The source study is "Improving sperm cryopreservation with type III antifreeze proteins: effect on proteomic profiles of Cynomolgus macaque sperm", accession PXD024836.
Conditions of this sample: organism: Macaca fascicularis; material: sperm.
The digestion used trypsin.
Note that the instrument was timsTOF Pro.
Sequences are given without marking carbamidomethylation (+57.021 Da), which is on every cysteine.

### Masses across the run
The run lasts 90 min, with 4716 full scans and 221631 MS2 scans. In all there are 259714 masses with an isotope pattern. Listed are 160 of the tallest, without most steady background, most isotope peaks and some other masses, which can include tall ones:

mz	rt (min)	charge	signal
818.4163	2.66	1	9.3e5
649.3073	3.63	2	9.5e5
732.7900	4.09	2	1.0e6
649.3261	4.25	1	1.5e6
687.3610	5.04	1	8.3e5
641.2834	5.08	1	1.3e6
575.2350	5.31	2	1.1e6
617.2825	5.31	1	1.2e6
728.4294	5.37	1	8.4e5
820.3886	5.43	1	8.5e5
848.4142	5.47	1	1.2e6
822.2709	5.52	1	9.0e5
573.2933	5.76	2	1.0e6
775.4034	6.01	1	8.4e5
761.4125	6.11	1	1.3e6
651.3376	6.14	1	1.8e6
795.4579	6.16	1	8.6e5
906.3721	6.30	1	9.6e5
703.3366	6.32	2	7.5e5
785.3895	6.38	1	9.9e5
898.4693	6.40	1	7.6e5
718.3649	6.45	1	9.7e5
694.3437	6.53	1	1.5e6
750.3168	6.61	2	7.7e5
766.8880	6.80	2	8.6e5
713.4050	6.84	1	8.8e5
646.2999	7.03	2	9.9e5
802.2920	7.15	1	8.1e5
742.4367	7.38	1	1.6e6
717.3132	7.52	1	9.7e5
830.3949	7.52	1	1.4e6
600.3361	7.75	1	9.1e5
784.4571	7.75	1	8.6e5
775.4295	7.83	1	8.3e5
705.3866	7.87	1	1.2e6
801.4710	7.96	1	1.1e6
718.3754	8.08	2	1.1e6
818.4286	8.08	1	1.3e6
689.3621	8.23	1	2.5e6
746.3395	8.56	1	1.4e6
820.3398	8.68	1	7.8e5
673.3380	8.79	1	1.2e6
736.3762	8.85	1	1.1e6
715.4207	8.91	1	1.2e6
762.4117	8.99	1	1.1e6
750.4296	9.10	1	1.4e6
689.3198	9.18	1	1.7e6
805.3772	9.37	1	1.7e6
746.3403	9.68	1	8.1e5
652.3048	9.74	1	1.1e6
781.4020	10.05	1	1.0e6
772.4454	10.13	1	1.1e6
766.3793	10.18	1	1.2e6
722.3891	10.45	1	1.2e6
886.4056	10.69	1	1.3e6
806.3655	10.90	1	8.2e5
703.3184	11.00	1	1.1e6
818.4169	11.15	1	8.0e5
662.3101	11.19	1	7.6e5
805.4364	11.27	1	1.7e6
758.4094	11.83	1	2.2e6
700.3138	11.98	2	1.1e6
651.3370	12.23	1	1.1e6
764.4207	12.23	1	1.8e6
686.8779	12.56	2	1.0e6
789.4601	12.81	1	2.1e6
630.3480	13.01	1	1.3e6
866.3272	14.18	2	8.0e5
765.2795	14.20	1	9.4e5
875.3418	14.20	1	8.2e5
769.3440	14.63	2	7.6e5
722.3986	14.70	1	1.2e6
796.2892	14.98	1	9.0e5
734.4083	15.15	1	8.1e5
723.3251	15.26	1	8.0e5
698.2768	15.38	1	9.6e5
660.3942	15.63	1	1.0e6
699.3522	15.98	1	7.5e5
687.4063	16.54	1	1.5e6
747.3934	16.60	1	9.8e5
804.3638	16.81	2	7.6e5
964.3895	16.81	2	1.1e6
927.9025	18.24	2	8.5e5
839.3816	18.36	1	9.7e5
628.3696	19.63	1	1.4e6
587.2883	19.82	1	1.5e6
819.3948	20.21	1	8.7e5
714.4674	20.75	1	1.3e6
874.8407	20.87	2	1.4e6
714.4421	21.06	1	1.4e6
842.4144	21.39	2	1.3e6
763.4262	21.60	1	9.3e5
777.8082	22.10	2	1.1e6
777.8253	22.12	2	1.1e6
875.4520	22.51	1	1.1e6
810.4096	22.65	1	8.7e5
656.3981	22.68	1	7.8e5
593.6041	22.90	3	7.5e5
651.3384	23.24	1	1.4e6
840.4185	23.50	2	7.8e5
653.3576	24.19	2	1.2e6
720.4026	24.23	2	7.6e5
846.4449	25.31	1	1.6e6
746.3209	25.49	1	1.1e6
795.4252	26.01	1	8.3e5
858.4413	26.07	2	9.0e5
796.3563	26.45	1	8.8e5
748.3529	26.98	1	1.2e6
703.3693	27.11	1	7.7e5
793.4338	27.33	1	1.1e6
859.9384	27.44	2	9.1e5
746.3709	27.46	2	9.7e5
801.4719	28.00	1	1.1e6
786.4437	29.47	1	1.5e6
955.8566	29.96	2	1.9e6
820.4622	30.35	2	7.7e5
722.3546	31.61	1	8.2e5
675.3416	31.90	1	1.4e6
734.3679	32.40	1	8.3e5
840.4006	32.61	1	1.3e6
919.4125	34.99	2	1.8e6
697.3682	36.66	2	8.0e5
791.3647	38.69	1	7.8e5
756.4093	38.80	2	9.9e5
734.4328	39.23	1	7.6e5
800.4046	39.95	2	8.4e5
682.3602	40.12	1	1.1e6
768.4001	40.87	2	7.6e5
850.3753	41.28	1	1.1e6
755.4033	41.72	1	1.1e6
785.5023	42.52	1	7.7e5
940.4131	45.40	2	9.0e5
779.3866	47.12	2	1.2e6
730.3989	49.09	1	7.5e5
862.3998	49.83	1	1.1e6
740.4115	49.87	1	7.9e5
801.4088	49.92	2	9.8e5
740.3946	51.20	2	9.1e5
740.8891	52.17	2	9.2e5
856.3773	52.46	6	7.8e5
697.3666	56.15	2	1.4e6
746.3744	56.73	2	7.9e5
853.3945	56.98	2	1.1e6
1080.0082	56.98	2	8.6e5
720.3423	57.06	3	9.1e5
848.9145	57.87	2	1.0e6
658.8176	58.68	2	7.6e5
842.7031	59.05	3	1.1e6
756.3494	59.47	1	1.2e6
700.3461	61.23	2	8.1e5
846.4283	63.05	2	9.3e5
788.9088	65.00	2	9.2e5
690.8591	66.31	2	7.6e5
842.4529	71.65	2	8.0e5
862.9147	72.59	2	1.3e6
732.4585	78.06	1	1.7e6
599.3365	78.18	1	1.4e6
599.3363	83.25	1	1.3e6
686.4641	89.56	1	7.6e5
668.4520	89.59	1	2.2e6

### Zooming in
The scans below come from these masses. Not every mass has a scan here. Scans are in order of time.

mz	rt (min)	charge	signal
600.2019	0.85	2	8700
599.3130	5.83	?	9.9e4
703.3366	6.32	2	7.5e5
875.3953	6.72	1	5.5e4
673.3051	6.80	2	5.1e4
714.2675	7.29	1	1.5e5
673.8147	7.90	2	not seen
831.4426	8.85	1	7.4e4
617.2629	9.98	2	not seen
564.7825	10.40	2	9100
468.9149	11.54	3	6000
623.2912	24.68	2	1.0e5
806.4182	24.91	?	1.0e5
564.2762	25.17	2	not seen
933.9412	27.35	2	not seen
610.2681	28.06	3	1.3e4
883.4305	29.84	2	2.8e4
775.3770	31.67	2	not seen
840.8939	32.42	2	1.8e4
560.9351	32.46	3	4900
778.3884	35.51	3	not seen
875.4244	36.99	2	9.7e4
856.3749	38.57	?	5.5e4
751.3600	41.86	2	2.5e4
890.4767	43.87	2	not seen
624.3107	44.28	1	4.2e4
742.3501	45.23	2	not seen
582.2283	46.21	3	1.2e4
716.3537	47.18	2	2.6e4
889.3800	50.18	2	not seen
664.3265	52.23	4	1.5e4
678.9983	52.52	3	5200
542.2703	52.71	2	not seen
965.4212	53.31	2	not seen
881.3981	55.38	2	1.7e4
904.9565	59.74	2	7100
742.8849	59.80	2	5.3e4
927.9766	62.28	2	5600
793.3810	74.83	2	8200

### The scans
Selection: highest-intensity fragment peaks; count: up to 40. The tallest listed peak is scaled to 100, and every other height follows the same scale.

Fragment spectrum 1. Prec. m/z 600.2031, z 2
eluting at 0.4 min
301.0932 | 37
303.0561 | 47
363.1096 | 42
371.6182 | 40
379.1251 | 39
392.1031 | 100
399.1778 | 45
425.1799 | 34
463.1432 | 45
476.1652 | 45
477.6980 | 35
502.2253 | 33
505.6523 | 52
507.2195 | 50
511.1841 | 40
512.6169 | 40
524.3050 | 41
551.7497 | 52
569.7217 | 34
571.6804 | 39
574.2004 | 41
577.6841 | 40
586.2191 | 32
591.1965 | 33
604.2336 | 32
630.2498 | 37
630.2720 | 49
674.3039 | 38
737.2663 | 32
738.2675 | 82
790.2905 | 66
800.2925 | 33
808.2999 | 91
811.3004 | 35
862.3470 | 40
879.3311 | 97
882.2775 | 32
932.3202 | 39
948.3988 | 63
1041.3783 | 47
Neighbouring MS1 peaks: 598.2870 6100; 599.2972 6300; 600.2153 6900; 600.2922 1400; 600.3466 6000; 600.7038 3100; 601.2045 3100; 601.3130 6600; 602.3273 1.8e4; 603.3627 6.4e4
Best match: CCAADDKEAC
Confidence: almost certain
Fragment assignments:
392.1031,b3
808.2999,y7
790.2905,y7-H2O
507.2195,y4
303.0561,b2-H2O
463.1432,b4
511.1841,b9++
379.1251,y3
932.3202,b8-H2O
591.1965,precursor-H2O++
604.2336,y5-H2O
737.2663,y6

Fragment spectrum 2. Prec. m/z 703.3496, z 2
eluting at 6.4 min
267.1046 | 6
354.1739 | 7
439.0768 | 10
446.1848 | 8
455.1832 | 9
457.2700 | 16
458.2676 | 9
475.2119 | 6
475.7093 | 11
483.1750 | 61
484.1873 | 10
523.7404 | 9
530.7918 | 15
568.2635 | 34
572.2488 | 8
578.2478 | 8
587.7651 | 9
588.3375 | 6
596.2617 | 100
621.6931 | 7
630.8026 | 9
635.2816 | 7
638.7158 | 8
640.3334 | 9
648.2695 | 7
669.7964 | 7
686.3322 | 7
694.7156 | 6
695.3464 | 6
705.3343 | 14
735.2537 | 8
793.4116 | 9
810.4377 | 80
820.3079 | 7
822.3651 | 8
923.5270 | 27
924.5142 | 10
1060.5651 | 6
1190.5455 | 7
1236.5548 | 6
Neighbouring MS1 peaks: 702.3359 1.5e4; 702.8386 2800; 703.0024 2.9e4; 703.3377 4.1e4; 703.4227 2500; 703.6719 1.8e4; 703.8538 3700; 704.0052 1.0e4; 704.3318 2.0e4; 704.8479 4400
Best match: SEEHLPQQPAAAK
Confidence: highly likely
Fragment assignments:
596.2617,b5
810.4377,y8
483.1750,b4
568.2635,a5
923.5270,y9
457.2700,y5
530.7918,y10++
523.7404,b9++
455.1832,a4
793.4116,y8-NH3
578.2478,b5-H2O
354.1739,internal PQQ
267.1046,internal EH
475.2119,b8++
1060.5651,y10

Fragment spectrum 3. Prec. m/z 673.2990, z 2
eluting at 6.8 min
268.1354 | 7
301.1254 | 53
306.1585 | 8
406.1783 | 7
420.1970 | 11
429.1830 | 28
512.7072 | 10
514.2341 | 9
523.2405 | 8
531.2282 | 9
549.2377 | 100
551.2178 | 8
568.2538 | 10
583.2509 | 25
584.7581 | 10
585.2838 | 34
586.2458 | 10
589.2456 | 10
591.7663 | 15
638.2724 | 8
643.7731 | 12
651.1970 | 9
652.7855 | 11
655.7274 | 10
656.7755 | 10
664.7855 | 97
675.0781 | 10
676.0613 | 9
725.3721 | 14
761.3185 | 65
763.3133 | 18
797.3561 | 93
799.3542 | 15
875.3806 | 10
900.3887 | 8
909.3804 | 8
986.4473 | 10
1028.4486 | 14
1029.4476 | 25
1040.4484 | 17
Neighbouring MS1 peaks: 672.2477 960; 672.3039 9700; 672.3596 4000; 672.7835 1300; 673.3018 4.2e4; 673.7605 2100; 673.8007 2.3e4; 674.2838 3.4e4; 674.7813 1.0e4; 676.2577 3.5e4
Best match: YHQRPDENMR
Confidence: almost certain
Fragment assignments:
549.2377,y4
664.7855,precursor-NH3++
797.3561,b6
761.3185,y6
301.1254,b2
585.2838,b4
429.1830,b3
583.2509,y9-NH3++
1040.4484,b8
591.7663,y9++
1028.4486,y8-NH3
420.1970,y3
586.2458,b9++
568.2538,b4-NH3
531.2282,y4-H2O
514.2341,y8-H2O++
523.2405,y8++
306.1585,y2
900.3887,y7-NH3
909.3804,b7-NH3

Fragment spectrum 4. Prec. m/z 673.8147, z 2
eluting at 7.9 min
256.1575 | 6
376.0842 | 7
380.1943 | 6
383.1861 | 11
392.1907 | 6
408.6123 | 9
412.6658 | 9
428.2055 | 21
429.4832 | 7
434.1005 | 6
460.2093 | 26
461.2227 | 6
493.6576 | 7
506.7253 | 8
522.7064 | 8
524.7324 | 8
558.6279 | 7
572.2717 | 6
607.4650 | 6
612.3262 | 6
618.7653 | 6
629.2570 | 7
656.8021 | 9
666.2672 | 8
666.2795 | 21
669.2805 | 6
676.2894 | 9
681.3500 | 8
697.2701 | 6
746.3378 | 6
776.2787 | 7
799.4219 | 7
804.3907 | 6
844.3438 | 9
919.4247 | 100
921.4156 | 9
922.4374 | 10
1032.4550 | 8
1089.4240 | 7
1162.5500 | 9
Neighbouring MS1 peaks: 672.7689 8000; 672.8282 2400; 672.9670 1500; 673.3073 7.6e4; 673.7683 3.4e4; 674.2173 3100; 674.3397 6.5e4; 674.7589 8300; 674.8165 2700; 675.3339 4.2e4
Best match: GQLEPGVGSQSCK
Confidence: highly likely
Fragment assignments:
919.4247,y9
460.2093,y9++
666.2795,y6
428.2055,b4
383.1861,y7++
681.3500,b7
524.7324,y10++
572.2717,y11-H2O++

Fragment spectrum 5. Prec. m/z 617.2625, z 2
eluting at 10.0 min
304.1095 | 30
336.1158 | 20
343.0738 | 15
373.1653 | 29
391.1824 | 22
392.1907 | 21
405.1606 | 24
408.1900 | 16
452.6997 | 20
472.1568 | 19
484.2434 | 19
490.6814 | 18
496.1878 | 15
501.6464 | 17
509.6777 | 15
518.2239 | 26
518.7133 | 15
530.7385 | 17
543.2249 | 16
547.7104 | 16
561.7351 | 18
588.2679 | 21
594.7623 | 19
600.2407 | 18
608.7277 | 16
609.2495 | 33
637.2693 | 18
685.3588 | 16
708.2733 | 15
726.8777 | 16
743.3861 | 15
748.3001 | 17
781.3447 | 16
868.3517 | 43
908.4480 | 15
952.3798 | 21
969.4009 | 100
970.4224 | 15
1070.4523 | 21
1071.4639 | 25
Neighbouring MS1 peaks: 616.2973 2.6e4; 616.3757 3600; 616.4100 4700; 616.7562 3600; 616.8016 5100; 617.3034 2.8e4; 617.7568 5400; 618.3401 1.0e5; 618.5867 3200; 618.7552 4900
Best match: YTTSDFQEDK
Confidence: almost certain
Fragment assignments:
969.4009,y8
868.3517,y7
304.1095,internal TSD
373.1653,y3-H2O
1071.4639,y9 M+1
405.1606,internal TTSD
391.1824,y3
1070.4523,y9
952.3798,y8-NH3
781.3447,y6

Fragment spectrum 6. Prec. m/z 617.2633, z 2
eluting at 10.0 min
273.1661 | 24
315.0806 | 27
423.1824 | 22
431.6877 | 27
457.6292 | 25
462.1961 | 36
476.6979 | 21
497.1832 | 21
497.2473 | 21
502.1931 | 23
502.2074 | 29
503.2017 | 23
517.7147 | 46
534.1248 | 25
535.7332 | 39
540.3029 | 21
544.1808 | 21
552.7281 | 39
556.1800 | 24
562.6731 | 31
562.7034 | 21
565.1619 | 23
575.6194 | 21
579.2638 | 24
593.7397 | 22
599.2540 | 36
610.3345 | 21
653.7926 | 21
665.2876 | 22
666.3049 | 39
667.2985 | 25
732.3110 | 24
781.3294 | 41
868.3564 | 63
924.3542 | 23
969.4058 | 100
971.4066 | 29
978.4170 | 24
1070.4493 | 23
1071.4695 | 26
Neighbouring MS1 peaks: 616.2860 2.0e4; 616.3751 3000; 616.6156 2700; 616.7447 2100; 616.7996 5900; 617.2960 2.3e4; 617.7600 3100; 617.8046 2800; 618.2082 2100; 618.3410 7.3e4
Same precursor as scan 5 and at about the same time. Recurring here: scan 5's y6, y7, y8 and y9.
Best match: YTTSDFQEDK
Confidence: almost certain
Fragment assignments:
969.4058,y8
868.3564,y7
781.3294,y6
535.7332,y9++
666.3049,y5
502.2074,y4-NH3
1070.4493,y9
476.6979,y8-NH3++

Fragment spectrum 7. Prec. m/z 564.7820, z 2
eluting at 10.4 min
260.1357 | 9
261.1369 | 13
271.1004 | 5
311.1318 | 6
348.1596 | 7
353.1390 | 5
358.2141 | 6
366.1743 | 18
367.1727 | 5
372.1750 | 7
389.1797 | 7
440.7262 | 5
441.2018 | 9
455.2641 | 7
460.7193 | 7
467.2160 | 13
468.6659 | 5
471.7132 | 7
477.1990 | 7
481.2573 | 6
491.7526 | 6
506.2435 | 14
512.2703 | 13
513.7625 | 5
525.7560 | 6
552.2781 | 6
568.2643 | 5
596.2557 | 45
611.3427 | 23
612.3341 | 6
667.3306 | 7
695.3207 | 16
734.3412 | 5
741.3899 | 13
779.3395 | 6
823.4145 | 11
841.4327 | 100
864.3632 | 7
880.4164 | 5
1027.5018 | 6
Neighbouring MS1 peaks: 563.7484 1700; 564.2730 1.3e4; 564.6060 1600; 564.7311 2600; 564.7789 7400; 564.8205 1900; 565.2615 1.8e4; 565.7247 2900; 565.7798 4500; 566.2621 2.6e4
Best match: TWTEVHEVK
Confidence: highly likely
Fragment assignments:
841.4327,y7
611.3427,y5
366.1743,internal EVH
823.4145,y7-H2O
260.1357,a2
389.1797,b3
1027.5018,y8

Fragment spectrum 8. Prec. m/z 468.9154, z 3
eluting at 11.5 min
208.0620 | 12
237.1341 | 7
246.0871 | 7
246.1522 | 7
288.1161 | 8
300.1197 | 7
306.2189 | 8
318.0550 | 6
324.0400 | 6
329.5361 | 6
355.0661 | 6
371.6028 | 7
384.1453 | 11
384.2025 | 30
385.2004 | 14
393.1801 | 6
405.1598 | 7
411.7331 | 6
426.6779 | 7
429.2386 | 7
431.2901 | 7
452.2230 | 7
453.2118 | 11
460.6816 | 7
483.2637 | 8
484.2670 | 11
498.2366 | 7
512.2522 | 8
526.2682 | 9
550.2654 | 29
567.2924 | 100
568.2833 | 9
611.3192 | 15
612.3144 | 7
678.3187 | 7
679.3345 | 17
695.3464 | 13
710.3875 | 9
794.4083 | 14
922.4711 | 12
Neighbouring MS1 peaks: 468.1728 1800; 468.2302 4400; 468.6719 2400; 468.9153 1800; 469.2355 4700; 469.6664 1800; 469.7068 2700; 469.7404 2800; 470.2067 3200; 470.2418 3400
Best match: VHFVQVQPSHAR
Confidence: almost certain
Fragment assignments:
567.2924,y5
550.2654,y5-NH3
611.3192,b5
794.4083,y7
695.3464,y6
922.4711,y8
453.2118,y4-NH3
710.3875,b6
483.2637,b4
512.2522,internal HFVQ
237.1341,b2
678.3187,y6-NH3
246.1522,y2
393.1801,internal PSHA

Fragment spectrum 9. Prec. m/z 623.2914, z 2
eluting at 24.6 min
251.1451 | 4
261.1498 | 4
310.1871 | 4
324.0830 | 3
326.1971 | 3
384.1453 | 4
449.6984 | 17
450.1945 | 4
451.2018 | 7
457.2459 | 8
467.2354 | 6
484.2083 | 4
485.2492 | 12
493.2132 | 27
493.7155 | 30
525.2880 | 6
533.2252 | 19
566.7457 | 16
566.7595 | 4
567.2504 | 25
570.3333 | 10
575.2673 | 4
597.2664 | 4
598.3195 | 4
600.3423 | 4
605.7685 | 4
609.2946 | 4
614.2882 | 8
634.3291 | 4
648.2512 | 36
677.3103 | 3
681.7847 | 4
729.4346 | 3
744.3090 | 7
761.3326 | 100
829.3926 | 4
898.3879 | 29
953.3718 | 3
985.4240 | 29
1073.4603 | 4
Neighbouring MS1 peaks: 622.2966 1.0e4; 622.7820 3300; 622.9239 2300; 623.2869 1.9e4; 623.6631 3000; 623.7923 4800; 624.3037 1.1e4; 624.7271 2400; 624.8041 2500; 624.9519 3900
Best match: LFSHLDDNER
Confidence: almost certain
Fragment assignments:
761.3326,y6
648.2512,y5
493.7155,y8++ M+1
898.3879,y7
985.4240,y8
493.2132,y8++
533.2252,y4
449.6984,y7++
566.7457,y9++
485.2492,b4
570.3333,a5
614.2882,precursor-H2O++
744.3090,y6-NH3
467.2354,b4-H2O
598.3195,b5
251.1451,internal HL
484.2083,y8-H2O++

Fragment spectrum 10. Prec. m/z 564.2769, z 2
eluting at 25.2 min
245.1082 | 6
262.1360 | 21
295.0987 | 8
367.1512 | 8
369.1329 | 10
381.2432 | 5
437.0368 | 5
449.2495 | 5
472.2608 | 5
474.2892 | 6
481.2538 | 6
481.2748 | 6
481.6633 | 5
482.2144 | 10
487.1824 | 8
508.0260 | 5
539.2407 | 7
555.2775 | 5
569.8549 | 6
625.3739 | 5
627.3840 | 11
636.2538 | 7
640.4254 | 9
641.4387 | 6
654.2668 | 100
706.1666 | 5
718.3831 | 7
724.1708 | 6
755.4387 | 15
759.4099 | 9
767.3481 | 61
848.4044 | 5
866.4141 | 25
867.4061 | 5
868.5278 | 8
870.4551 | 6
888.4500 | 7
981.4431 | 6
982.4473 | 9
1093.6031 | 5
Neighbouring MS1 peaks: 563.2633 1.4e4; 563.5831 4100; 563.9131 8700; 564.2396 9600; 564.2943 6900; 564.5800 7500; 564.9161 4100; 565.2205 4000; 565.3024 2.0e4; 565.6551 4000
Best match: QE(-h2o)ELGDLVDK
Confidence: about even
Lower-ranked matches: QEE(-h2o)LGDLVDK (less likely)
The site of the modification is ambiguous.
Fragment assignments for the first candidate:
654.2668,b6
767.3481,b7
866.4141,b8
262.1360,y2
482.2144,b4
369.1329,b3
982.4473,y9-NH3
759.4099,y7
539.2407,b5
636.2538,b6-H2O
888.4500,y8
474.2892,y4
870.4551,y8-H2O
245.1082,y2-NH3
981.4431,b9
848.4044,b8-H2O
555.2775,precursor-H2O++

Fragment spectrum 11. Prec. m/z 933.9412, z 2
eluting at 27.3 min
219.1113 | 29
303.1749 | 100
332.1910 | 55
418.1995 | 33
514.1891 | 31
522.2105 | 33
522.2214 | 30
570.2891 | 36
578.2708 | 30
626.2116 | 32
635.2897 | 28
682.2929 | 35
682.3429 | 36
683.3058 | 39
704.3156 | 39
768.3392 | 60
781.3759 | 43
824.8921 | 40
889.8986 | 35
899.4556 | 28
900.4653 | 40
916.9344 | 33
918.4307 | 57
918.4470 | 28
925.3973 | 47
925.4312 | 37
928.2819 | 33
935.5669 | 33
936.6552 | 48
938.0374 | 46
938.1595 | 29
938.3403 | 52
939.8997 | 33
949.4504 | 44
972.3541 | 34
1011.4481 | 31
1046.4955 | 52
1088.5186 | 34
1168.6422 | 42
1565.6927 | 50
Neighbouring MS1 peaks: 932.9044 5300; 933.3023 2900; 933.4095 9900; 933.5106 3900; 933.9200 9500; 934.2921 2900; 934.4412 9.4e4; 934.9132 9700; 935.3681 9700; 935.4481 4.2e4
Best match: AFLSESSVQHVTYDQR
Confidence: highly likely
Fragment assignments:
303.1749,y2
768.3392,y13++
332.1910,b3
1046.4955,y8
949.4504,b9
781.3759,y6
824.8921,y14++
704.3156,b7-H2O
925.4312,precursor-NH3++
889.8986,y15-NH3++
418.1995,y3
219.1113,b2
635.2897,b6
918.4470,y7

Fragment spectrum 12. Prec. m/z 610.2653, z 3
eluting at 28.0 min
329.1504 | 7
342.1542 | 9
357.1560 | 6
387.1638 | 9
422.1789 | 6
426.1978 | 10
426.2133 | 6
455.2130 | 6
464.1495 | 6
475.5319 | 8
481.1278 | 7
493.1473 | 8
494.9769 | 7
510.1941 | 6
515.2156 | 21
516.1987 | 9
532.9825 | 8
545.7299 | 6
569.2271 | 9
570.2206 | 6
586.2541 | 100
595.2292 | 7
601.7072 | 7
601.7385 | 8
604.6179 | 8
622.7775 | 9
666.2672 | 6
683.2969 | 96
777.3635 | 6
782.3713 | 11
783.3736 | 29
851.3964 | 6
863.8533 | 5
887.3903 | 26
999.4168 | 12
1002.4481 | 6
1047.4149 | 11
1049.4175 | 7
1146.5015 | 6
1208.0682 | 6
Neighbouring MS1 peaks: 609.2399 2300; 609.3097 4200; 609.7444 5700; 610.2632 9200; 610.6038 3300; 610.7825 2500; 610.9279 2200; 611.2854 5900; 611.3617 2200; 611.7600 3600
Best match: (pyro)-QQFQAPVCGFPCNHR
Confidence: almost certain
Fragment assignments:
586.2541,b5
683.2969,y5
887.3903,y7
515.2156,b4
999.4168,b9
782.3713,b7
1047.4149,y8
342.1542,y5++
387.1638,b3
569.2271,b5-NH3
357.1560,internal PVC
426.2133,y3
666.2672,y5-NH3
1146.5015,b10

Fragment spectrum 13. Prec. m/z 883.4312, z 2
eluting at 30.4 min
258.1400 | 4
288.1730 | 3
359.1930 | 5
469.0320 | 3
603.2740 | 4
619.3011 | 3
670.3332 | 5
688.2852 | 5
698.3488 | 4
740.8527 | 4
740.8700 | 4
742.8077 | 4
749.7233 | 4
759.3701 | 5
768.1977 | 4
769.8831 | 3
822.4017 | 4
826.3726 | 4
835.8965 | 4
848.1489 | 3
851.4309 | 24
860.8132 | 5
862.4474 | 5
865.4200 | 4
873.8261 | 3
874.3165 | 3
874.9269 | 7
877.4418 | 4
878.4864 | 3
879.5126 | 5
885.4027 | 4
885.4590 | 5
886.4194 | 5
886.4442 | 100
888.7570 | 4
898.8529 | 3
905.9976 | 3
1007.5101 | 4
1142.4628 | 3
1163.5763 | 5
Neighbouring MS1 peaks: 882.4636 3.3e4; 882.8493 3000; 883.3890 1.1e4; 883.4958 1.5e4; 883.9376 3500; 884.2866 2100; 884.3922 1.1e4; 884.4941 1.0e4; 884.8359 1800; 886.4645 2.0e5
Best match: LMSHLGRPDGVPM(ox)PDK
Confidence: about even
Fragment assignments:
874.9269,precursor-NH3++
359.1930,y3
759.3701,y7
603.2740,y5
1007.5101,b9

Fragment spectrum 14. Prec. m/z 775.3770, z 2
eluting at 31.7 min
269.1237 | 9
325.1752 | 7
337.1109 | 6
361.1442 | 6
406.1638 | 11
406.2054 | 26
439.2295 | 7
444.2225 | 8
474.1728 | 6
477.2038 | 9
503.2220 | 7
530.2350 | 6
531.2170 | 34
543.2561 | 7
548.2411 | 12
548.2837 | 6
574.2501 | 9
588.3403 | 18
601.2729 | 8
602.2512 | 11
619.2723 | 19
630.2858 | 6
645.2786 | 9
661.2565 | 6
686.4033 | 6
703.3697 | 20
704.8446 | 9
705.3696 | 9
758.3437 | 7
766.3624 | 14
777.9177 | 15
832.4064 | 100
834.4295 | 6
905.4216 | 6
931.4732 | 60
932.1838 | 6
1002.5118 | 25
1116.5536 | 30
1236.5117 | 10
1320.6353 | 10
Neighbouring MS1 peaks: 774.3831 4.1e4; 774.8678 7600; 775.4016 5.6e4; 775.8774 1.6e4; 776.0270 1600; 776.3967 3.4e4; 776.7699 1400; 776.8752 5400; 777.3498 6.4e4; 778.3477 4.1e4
Best match: AASGFNAVEDAQTLR
Confidence: almost certain
Fragment assignments:
832.4064,y7
931.4732,y8
531.2170,b6-NH3
1116.5536,y10
1002.5118,y9
703.3697,y6
619.2723,b7
588.3403,y5
548.2411,b6
602.2512,b7-NH3
1320.6353,y12
269.1237,b4-H2O
601.2729,b7-H2O
530.2350,b6-H2O

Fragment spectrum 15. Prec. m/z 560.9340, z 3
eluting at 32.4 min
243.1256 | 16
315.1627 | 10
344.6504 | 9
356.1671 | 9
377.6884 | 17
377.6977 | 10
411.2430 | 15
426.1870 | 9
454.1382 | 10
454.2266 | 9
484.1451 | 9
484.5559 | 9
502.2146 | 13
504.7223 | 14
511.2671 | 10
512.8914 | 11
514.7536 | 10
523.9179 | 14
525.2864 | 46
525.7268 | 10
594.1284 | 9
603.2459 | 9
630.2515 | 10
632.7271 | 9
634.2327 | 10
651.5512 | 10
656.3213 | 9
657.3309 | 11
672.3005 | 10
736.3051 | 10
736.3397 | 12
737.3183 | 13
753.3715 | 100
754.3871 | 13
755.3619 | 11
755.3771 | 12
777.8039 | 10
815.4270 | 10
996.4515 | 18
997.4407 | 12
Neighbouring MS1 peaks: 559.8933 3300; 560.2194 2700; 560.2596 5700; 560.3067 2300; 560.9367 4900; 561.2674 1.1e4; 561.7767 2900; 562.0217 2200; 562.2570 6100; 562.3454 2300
Best match: ALEEELENPMNVHR
Confidence: highly likely
Fragment assignments:
753.3715,y6
525.2864,y4
996.4515,y8
411.2430,y3
736.3397,y6-NH3
454.2266,internal LENP
656.3213,y5

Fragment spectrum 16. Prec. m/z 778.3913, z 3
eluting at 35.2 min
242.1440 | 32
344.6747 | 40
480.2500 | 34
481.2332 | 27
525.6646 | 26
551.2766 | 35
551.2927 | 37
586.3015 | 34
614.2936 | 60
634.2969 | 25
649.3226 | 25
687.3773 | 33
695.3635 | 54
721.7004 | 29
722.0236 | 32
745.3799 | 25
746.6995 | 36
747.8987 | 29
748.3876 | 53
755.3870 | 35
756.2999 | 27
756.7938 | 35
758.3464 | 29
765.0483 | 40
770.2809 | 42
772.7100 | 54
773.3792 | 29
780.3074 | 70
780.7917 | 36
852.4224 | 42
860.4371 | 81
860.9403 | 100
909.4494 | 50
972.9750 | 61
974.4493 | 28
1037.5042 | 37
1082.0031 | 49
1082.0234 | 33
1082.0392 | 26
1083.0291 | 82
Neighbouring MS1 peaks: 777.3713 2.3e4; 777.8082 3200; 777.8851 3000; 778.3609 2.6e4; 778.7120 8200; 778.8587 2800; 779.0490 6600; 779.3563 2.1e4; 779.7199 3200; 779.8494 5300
Best match: AVAFQN(-nh3)PQTHVIENLHAAAYR
Confidence: less likely
Lower-ranked matches: AVAFQ(-nh3)NPQTHVIENLHAAAYR (less likely)
The site of the modification is ambiguous.
Fragment assignments for the first candidate:
860.9403,y15++ M+1
860.4371,y15++
972.9750,y17++
614.2936,b6
772.7100,precursor-NH3+++
344.6747,y6++
551.2927,y5
1037.5042,y18-H2O++
480.2500,y4
242.1440,b3
747.8987,y13++
758.3464,b14-NH3++
1082.0392,y19++

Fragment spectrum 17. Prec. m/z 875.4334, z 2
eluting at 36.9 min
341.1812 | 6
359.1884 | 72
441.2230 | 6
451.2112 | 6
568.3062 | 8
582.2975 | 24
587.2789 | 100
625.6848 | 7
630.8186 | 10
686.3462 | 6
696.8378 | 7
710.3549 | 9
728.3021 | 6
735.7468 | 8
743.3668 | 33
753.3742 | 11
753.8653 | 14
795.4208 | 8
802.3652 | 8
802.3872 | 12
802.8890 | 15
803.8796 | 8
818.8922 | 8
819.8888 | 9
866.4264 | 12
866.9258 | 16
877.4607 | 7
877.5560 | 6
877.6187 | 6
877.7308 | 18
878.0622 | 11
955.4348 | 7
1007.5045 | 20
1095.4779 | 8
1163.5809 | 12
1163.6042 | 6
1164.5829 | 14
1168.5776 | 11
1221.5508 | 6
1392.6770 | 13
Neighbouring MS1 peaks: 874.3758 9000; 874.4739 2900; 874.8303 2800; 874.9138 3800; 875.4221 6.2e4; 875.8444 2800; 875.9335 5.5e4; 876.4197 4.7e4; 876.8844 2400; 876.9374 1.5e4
Best match: LMSHLGRPDGVPMPDK
Confidence: almost certain
Fragment assignments:
587.2789,y5
359.1884,y3
743.3668,y7
582.2975,b5
1007.5045,b9
866.9258,precursor-NH3++
802.8890,b15++ M+1
866.4264,precursor-H2O++
802.3872,b15++
1168.5776,y11
753.3742,y14++
630.8186,b12++
795.4208,b7
818.8922,y15++
955.4348,y9
1163.6042,b11
341.1812,y3-H2O
451.2112,b4-H2O
686.3462,y6

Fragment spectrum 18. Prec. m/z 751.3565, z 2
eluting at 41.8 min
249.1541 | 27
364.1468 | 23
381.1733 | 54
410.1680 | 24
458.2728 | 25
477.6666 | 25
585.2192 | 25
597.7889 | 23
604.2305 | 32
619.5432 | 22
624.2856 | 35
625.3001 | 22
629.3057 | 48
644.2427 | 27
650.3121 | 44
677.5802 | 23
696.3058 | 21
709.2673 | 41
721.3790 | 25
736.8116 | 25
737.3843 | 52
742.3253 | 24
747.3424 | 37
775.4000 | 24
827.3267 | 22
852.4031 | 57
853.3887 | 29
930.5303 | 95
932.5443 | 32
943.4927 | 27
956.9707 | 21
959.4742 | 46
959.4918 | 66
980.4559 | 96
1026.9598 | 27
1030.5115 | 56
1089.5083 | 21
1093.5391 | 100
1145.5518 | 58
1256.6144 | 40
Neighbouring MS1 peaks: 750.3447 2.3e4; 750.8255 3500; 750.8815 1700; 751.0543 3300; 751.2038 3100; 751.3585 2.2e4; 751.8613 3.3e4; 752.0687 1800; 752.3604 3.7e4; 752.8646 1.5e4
Best match: SSAYLQDIENAYK
Confidence: highly likely
Fragment assignments:
1093.5391,y9
980.4559,y8
852.4031,y7
737.3843,y6
650.3121,b6
1256.6144,y10
747.3424,b7-H2O
624.2856,y5

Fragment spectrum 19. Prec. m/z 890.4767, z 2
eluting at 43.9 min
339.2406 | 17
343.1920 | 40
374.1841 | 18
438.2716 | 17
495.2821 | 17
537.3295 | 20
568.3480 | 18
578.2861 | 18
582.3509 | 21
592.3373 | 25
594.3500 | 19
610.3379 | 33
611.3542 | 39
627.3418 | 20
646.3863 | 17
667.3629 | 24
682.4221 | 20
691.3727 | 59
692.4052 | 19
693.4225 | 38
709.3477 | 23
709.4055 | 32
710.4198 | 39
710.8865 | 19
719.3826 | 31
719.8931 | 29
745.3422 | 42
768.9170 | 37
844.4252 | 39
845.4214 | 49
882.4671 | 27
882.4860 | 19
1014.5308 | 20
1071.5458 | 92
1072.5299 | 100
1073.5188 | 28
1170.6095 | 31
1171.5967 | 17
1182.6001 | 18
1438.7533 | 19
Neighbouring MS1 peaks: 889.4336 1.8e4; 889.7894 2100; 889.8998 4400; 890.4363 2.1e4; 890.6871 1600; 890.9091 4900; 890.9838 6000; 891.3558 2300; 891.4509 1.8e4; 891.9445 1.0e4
Best match: TAAVGPLVGAVVQGTNST(-h2o)R
Confidence: less likely
Lower-ranked matches: TAAVGPLVGAVVQGT(-h2o)NSTR (less likely); TAAVGPLVGAVVQGTNS(-h2o)TR (less likely)
The site of the modification is ambiguous.
Fragment assignments for the first candidate:
1071.5458,y11
745.3422,y7
343.1920,b4
844.4252,y8
768.9170,y16++
610.3379,b7
709.4055,b8
1170.6095,y12
719.3826,y15++
592.3373,b7-H2O
582.3509,a7
537.3295,internal PLVGAV
1014.5308,y10
710.8865,y15-NH3++

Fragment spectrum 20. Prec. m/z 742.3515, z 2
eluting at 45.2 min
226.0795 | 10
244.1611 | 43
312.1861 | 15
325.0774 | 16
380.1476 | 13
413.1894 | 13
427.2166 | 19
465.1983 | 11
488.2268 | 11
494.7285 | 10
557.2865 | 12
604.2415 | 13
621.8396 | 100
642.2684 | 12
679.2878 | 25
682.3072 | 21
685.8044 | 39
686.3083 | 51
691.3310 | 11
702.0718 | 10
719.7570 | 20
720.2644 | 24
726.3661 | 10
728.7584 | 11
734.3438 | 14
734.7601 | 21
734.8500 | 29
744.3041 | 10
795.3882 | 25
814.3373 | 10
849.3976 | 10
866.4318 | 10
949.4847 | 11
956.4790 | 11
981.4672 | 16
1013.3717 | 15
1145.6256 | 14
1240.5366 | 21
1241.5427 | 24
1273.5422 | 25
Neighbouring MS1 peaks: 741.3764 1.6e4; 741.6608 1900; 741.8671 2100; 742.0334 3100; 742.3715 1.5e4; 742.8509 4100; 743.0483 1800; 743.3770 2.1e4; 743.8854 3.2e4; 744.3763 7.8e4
Best match: LPTDDFLGHEDPK
Confidence: almost certain
Fragment assignments:
686.3083,y12++ M+1
244.1611,y2
685.8044,y12++
795.3882,y7
1273.5422,y11
1241.5427,b11 M+1
682.3072,y6
1240.5366,b11
427.2166,b4
312.1861,b3
488.2268,y4

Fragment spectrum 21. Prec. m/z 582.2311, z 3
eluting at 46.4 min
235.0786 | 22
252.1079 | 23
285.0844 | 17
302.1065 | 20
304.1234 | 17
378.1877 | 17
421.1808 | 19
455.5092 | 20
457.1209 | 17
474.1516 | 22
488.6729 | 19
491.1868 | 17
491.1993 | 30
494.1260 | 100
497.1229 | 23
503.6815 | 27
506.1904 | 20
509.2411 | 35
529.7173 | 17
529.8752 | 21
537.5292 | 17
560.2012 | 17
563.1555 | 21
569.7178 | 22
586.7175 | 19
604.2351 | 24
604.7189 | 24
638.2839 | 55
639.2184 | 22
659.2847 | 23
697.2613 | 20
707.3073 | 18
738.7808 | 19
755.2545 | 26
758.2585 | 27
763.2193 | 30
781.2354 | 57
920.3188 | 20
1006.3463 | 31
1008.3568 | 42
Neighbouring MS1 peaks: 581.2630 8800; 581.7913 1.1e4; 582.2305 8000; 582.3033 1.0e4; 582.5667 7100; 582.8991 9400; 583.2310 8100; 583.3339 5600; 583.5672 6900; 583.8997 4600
Best match: none found

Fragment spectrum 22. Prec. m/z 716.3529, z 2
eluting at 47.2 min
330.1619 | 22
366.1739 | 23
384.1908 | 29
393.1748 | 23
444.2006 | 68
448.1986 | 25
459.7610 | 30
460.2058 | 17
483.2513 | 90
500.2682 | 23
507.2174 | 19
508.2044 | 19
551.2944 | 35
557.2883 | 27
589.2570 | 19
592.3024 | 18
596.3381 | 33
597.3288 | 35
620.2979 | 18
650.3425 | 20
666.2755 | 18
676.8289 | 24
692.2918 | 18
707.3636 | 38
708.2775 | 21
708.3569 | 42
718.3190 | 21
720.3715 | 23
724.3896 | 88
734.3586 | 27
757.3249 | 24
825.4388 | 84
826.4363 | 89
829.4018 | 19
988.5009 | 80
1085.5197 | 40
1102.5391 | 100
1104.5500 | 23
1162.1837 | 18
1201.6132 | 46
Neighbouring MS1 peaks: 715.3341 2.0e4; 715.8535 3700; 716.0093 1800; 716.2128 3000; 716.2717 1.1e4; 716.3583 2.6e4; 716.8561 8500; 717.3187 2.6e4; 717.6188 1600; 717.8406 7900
Best match: TEVNYTQLVDLH
Confidence: almost certain
Fragment assignments:
1102.5391,y9
483.2513,y4
826.4363,y7 M+1
724.3896,y6
825.4388,y7
988.5009,y8
444.2006,b4
1201.6132,y10
1085.5197,y9-NH3
707.3636,y6-NH3
596.3381,y5
384.1908,y3
366.1739,y3-H2O
393.1748,internal YTQ
330.1619,b3
507.2174,internal NYTQ
589.2570,b5-H2O
592.3024,y10-H2O++

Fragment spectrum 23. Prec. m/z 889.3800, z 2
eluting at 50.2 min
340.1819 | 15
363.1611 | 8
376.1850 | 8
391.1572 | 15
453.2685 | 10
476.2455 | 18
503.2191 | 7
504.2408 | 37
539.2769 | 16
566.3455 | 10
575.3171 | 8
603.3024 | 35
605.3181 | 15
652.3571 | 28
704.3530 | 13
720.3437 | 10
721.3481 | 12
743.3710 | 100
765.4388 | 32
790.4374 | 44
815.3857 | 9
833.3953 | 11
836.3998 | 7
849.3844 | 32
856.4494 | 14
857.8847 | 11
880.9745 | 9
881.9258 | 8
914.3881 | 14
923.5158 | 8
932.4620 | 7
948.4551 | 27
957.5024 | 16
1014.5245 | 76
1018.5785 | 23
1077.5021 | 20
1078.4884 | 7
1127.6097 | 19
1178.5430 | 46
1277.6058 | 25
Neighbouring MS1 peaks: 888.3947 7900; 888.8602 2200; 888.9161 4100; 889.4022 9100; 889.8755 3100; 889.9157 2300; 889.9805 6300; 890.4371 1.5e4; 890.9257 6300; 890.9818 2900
Best match: M(ox)QNLDFVTEFCTEK
Confidence: about even
Fragment assignments:
914.3881,y7
503.2191,b4

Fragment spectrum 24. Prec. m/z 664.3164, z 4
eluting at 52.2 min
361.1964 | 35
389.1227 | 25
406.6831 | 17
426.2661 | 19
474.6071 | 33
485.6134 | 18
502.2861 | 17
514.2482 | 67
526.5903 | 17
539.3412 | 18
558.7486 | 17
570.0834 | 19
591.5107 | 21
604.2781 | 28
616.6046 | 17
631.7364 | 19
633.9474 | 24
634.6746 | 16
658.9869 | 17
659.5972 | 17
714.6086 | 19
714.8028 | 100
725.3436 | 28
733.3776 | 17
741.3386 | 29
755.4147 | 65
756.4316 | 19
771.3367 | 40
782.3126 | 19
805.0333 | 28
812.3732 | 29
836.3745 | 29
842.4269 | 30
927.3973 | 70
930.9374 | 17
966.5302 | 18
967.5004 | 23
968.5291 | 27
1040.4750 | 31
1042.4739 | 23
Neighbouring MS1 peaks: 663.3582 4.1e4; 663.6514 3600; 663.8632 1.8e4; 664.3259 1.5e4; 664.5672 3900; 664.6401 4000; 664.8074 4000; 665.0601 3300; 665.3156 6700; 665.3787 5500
Best match: KIPSITDPNFINNCLDAHNEWR
Confidence: almost certain
Fragment assignments:
714.8028,y11++
927.3973,y7
514.2482,internal PSITD
755.4147,b7
771.3367,y12++
361.1964,y2
1040.4750,y8
741.3386,y5
812.3732,y6
836.3745,y13-NH3++
805.0333,y20+++
604.2781,y4
389.1227,internal NNC
633.9474,y15+++
426.2661,b4
539.3412,b5
966.5302,b9
406.6831,y6++

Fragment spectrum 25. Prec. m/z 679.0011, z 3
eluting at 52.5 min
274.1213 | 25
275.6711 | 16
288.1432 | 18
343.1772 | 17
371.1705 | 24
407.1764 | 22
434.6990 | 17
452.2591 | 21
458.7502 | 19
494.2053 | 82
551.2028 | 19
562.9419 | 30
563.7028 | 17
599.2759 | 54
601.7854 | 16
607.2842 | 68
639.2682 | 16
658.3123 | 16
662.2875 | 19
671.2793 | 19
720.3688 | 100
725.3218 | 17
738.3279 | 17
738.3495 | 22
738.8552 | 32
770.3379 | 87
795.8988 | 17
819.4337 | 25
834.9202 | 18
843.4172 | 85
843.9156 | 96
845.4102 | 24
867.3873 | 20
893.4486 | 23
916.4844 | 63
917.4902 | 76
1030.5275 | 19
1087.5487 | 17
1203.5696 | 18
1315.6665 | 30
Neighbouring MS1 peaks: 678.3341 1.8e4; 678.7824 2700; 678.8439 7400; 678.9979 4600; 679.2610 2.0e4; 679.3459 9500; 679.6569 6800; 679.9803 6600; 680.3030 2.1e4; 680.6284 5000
Best match: YSVPLCIDGNPVLLSHHN
Confidence: almost certain
Fragment assignments:
720.3688,y6
843.9156,y15++ M+1
843.4172,y15++
494.2053,y4
607.2842,y5
916.4844,y8
599.2759,internal PLCID
738.8552,y13++ M+1
1315.6665,y12
819.4337,y7
371.1705,internal PLC
407.1764,y3
738.3495,y13++
458.7502,y8++
1030.5275,y9
834.9202,y15-NH3++
1087.5487,y10
601.7854,y11++

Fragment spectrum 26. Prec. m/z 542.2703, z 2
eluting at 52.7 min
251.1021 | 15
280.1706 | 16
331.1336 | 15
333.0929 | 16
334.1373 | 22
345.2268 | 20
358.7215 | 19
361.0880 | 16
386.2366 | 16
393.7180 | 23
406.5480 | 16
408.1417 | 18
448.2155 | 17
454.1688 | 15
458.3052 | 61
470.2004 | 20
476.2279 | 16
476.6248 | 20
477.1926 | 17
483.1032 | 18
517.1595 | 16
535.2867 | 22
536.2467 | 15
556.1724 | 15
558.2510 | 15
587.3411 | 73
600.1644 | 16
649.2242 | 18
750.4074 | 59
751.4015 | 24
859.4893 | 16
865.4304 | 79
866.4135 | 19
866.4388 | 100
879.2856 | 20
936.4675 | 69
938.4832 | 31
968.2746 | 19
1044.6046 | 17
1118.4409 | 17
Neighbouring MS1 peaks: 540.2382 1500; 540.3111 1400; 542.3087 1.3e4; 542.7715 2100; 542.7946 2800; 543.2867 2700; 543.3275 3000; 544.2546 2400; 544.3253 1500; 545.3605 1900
Best match: FADYELAVR
Confidence: almost certain
Fragment assignments:
865.4304,y7
587.3411,y5
936.4675,y8
458.3052,y4
750.4074,y6
334.1373,b3
345.2268,y3

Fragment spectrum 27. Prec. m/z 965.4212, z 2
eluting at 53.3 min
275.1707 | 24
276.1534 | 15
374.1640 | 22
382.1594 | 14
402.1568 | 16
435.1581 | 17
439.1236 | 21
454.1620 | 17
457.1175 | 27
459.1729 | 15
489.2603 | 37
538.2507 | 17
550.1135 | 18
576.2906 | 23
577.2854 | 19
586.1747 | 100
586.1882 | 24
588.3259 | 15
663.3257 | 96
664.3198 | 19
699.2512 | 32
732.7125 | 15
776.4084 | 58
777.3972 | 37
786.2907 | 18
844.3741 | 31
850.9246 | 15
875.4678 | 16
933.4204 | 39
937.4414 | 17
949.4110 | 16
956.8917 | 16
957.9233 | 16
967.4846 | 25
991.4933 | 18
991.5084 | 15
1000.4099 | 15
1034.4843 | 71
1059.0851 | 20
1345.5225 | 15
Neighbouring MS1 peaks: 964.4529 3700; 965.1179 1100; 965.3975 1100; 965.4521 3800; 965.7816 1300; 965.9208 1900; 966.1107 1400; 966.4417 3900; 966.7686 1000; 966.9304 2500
Best match: DQGTSQCYDVLSSDVQK
Confidence: almost certain
Fragment assignments:
663.3257,y6
776.4084,y7
489.2603,y4
275.1707,y2
576.2906,y5
374.1640,a4
439.1236,internal CYD
577.2854,y10++
875.4678,y8
402.1568,b4
956.8917,precursor-NH3++

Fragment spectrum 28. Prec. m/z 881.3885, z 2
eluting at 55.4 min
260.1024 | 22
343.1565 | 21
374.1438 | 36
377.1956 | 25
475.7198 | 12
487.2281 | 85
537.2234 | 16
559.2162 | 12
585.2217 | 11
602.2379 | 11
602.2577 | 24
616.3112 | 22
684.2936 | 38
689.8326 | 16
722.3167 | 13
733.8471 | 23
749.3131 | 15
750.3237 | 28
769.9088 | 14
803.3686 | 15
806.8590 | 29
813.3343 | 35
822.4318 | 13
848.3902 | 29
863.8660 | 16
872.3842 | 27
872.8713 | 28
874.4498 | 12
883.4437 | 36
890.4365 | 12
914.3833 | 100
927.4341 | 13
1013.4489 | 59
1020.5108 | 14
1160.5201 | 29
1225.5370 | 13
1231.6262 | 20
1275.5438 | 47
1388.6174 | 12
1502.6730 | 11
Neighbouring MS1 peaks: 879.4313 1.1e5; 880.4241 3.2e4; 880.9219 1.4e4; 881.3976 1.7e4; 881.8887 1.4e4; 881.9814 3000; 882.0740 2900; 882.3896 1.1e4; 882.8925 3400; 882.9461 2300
Best match: MQNLDFVTEFCTEK
Confidence: almost certain
Fragment assignments:
914.3833,y7
487.2281,b4
1013.4489,y8
1275.5438,y10
684.2936,y5
374.1438,b3
813.3343,y6
806.8590,y13-H2O++
1160.5201,y9
848.3902,b7
872.8713,precursor-NH3++
872.3842,precursor-H2O++
377.1956,y3
602.2577,b5
260.1024,b2
343.1565,internal NLD
537.2234,y4
749.3131,b6
1225.5370,b10
1388.6174,y11
585.2217,b5-NH3
1502.6730,y12

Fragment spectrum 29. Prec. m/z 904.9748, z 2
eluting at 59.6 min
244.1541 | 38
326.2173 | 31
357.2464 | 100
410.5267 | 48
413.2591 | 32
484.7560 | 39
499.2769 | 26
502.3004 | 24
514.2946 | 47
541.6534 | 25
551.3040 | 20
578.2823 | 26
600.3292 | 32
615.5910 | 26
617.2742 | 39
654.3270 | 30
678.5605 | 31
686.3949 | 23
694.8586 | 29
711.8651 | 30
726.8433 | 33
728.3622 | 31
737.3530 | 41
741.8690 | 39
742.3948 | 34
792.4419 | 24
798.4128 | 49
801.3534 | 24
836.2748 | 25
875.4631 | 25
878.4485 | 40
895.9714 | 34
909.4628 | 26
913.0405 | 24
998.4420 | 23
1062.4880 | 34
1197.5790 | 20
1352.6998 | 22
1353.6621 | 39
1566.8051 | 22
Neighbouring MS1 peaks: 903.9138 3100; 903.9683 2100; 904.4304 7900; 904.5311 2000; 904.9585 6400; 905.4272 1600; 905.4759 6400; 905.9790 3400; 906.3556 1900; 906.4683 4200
Best match: no peptide assigned

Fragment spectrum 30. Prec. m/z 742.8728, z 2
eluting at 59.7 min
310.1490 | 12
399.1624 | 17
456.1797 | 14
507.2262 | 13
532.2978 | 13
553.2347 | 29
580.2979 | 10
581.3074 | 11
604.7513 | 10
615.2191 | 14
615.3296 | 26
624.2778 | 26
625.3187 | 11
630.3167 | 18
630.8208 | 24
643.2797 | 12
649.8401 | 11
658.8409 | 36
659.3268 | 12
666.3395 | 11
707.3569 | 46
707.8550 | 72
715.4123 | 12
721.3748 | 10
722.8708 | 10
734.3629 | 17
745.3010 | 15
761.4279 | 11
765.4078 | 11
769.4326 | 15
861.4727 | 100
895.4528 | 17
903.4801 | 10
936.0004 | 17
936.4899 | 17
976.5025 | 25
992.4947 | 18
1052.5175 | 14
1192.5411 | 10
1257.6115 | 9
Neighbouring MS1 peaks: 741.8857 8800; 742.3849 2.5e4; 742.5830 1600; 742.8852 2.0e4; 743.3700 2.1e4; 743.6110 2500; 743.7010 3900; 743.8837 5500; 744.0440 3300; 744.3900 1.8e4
Best match: APGPWDPLASAAGFK
Confidence: almost certain
Fragment assignments:
861.4727,y9
707.8550,y14++ M+1
707.3569,y14++
658.8409,y13++
553.2347,internal PGPWD
624.2778,b6
976.5025,y10
630.8208,y12++ M+1
630.3167,y12++
992.4947,b10
399.1624,internal PWD
734.3629,precursor-NH3++
649.8401,y13-H2O++
580.2979,y6

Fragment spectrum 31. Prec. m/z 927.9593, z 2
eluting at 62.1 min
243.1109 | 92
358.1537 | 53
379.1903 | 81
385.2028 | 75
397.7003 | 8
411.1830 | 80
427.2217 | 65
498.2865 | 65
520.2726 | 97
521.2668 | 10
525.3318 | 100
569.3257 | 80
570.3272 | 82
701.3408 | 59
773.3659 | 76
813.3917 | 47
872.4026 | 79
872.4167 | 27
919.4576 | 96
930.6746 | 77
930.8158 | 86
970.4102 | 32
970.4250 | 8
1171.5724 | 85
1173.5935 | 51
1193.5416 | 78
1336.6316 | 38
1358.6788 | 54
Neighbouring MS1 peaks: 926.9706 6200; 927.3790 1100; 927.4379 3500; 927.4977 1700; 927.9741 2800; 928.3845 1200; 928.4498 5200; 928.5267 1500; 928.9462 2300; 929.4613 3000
Best match: AALEAIDELDLFGAHGGR
Confidence: highly likely
Fragment assignments:
919.4576,precursor-NH3++
1171.5724,y11
569.3257,b6
385.2028,b4
701.3408,y7
1358.6788,b13
813.3917,b8

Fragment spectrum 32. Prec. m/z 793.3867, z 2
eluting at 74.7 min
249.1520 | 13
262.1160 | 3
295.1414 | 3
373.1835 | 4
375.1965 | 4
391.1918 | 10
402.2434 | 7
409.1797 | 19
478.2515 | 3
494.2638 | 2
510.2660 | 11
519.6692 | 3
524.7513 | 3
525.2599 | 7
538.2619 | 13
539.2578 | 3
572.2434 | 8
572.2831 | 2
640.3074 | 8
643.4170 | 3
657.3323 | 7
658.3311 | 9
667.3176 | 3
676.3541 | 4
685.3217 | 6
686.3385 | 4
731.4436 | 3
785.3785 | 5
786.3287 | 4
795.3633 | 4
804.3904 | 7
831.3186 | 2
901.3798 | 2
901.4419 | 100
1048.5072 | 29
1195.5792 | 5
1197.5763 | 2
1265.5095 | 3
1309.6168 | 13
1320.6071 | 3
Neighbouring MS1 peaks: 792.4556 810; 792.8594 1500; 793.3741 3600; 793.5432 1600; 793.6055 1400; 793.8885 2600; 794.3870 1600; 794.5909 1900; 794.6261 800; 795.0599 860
Best match: YINFFPESWLNR
Confidence: almost certain
Fragment assignments:
901.4419,y7
1048.5072,y8
409.1797,internal NFF
249.1520,a2
538.2619,b4
1309.6168,y10
510.2660,a4
391.1918,b3
658.3311,y5-NH3
804.3904,y6
657.3323,y5-H2O
402.2434,y3
685.3217,b5
1195.5792,y9
373.1835,b3-H2O
375.1965,internal INF
262.1160,internal NF
524.7513,y8++
295.1414,internal FF
667.3176,b5-H2O

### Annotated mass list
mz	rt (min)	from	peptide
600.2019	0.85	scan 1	CCAADDKEAC
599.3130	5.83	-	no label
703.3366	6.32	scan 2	SEEHLPQQPAAAK
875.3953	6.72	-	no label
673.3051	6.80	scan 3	YHQRPDENMR
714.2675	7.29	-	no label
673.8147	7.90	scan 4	GQLEPGVGSQSCK
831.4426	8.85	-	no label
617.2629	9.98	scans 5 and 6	YTTSDFQEDK
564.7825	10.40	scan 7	TWTEVHEVK
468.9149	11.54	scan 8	VHFVQVQPSHAR
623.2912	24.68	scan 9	LFSHLDDNER
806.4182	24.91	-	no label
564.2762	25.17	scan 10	QE(-h2o)ELGDLVDK (site uncertain)
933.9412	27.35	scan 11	AFLSESSVQHVTYDQR
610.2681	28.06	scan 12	(pyro)-QQFQAPVCGFPCNHR
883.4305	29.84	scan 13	LMSHLGRPDGVPM(ox)PDK (only a guess)
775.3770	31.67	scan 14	AASGFNAVEDAQTLR
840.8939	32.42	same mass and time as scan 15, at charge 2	ALEEELENPMNVHR
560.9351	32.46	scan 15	ALEEELENPMNVHR
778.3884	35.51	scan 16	AVAFQN(-nh3)PQTHVIENLHAAAYR (only a guess)
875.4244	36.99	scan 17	LMSHLGRPDGVPMPDK
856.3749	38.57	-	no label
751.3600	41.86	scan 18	SSAYLQDIENAYK
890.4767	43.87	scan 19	TAAVGPLVGAVVQGTNST(-h2o)R (only a guess)
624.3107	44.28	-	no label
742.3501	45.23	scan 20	LPTDDFLGHEDPK
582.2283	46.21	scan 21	no label
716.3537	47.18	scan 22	TEVNYTQLVDLH
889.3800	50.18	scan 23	M(ox)QNLDFVTEFCTEK (uncertain)
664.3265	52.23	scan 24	KIPSITDPNFINNCLDAHNEWR
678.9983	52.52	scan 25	YSVPLCIDGNPVLLSHHN
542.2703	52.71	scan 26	FADYELAVR
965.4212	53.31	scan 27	DQGTSQCYDVLSSDVQK
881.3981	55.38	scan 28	MQNLDFVTEFCTEK
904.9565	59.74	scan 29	no label
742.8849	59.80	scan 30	APGPWDPLASAAGFK
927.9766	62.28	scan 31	AALEAIDELDLFGAHGGR
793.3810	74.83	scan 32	YINFFPESWLNR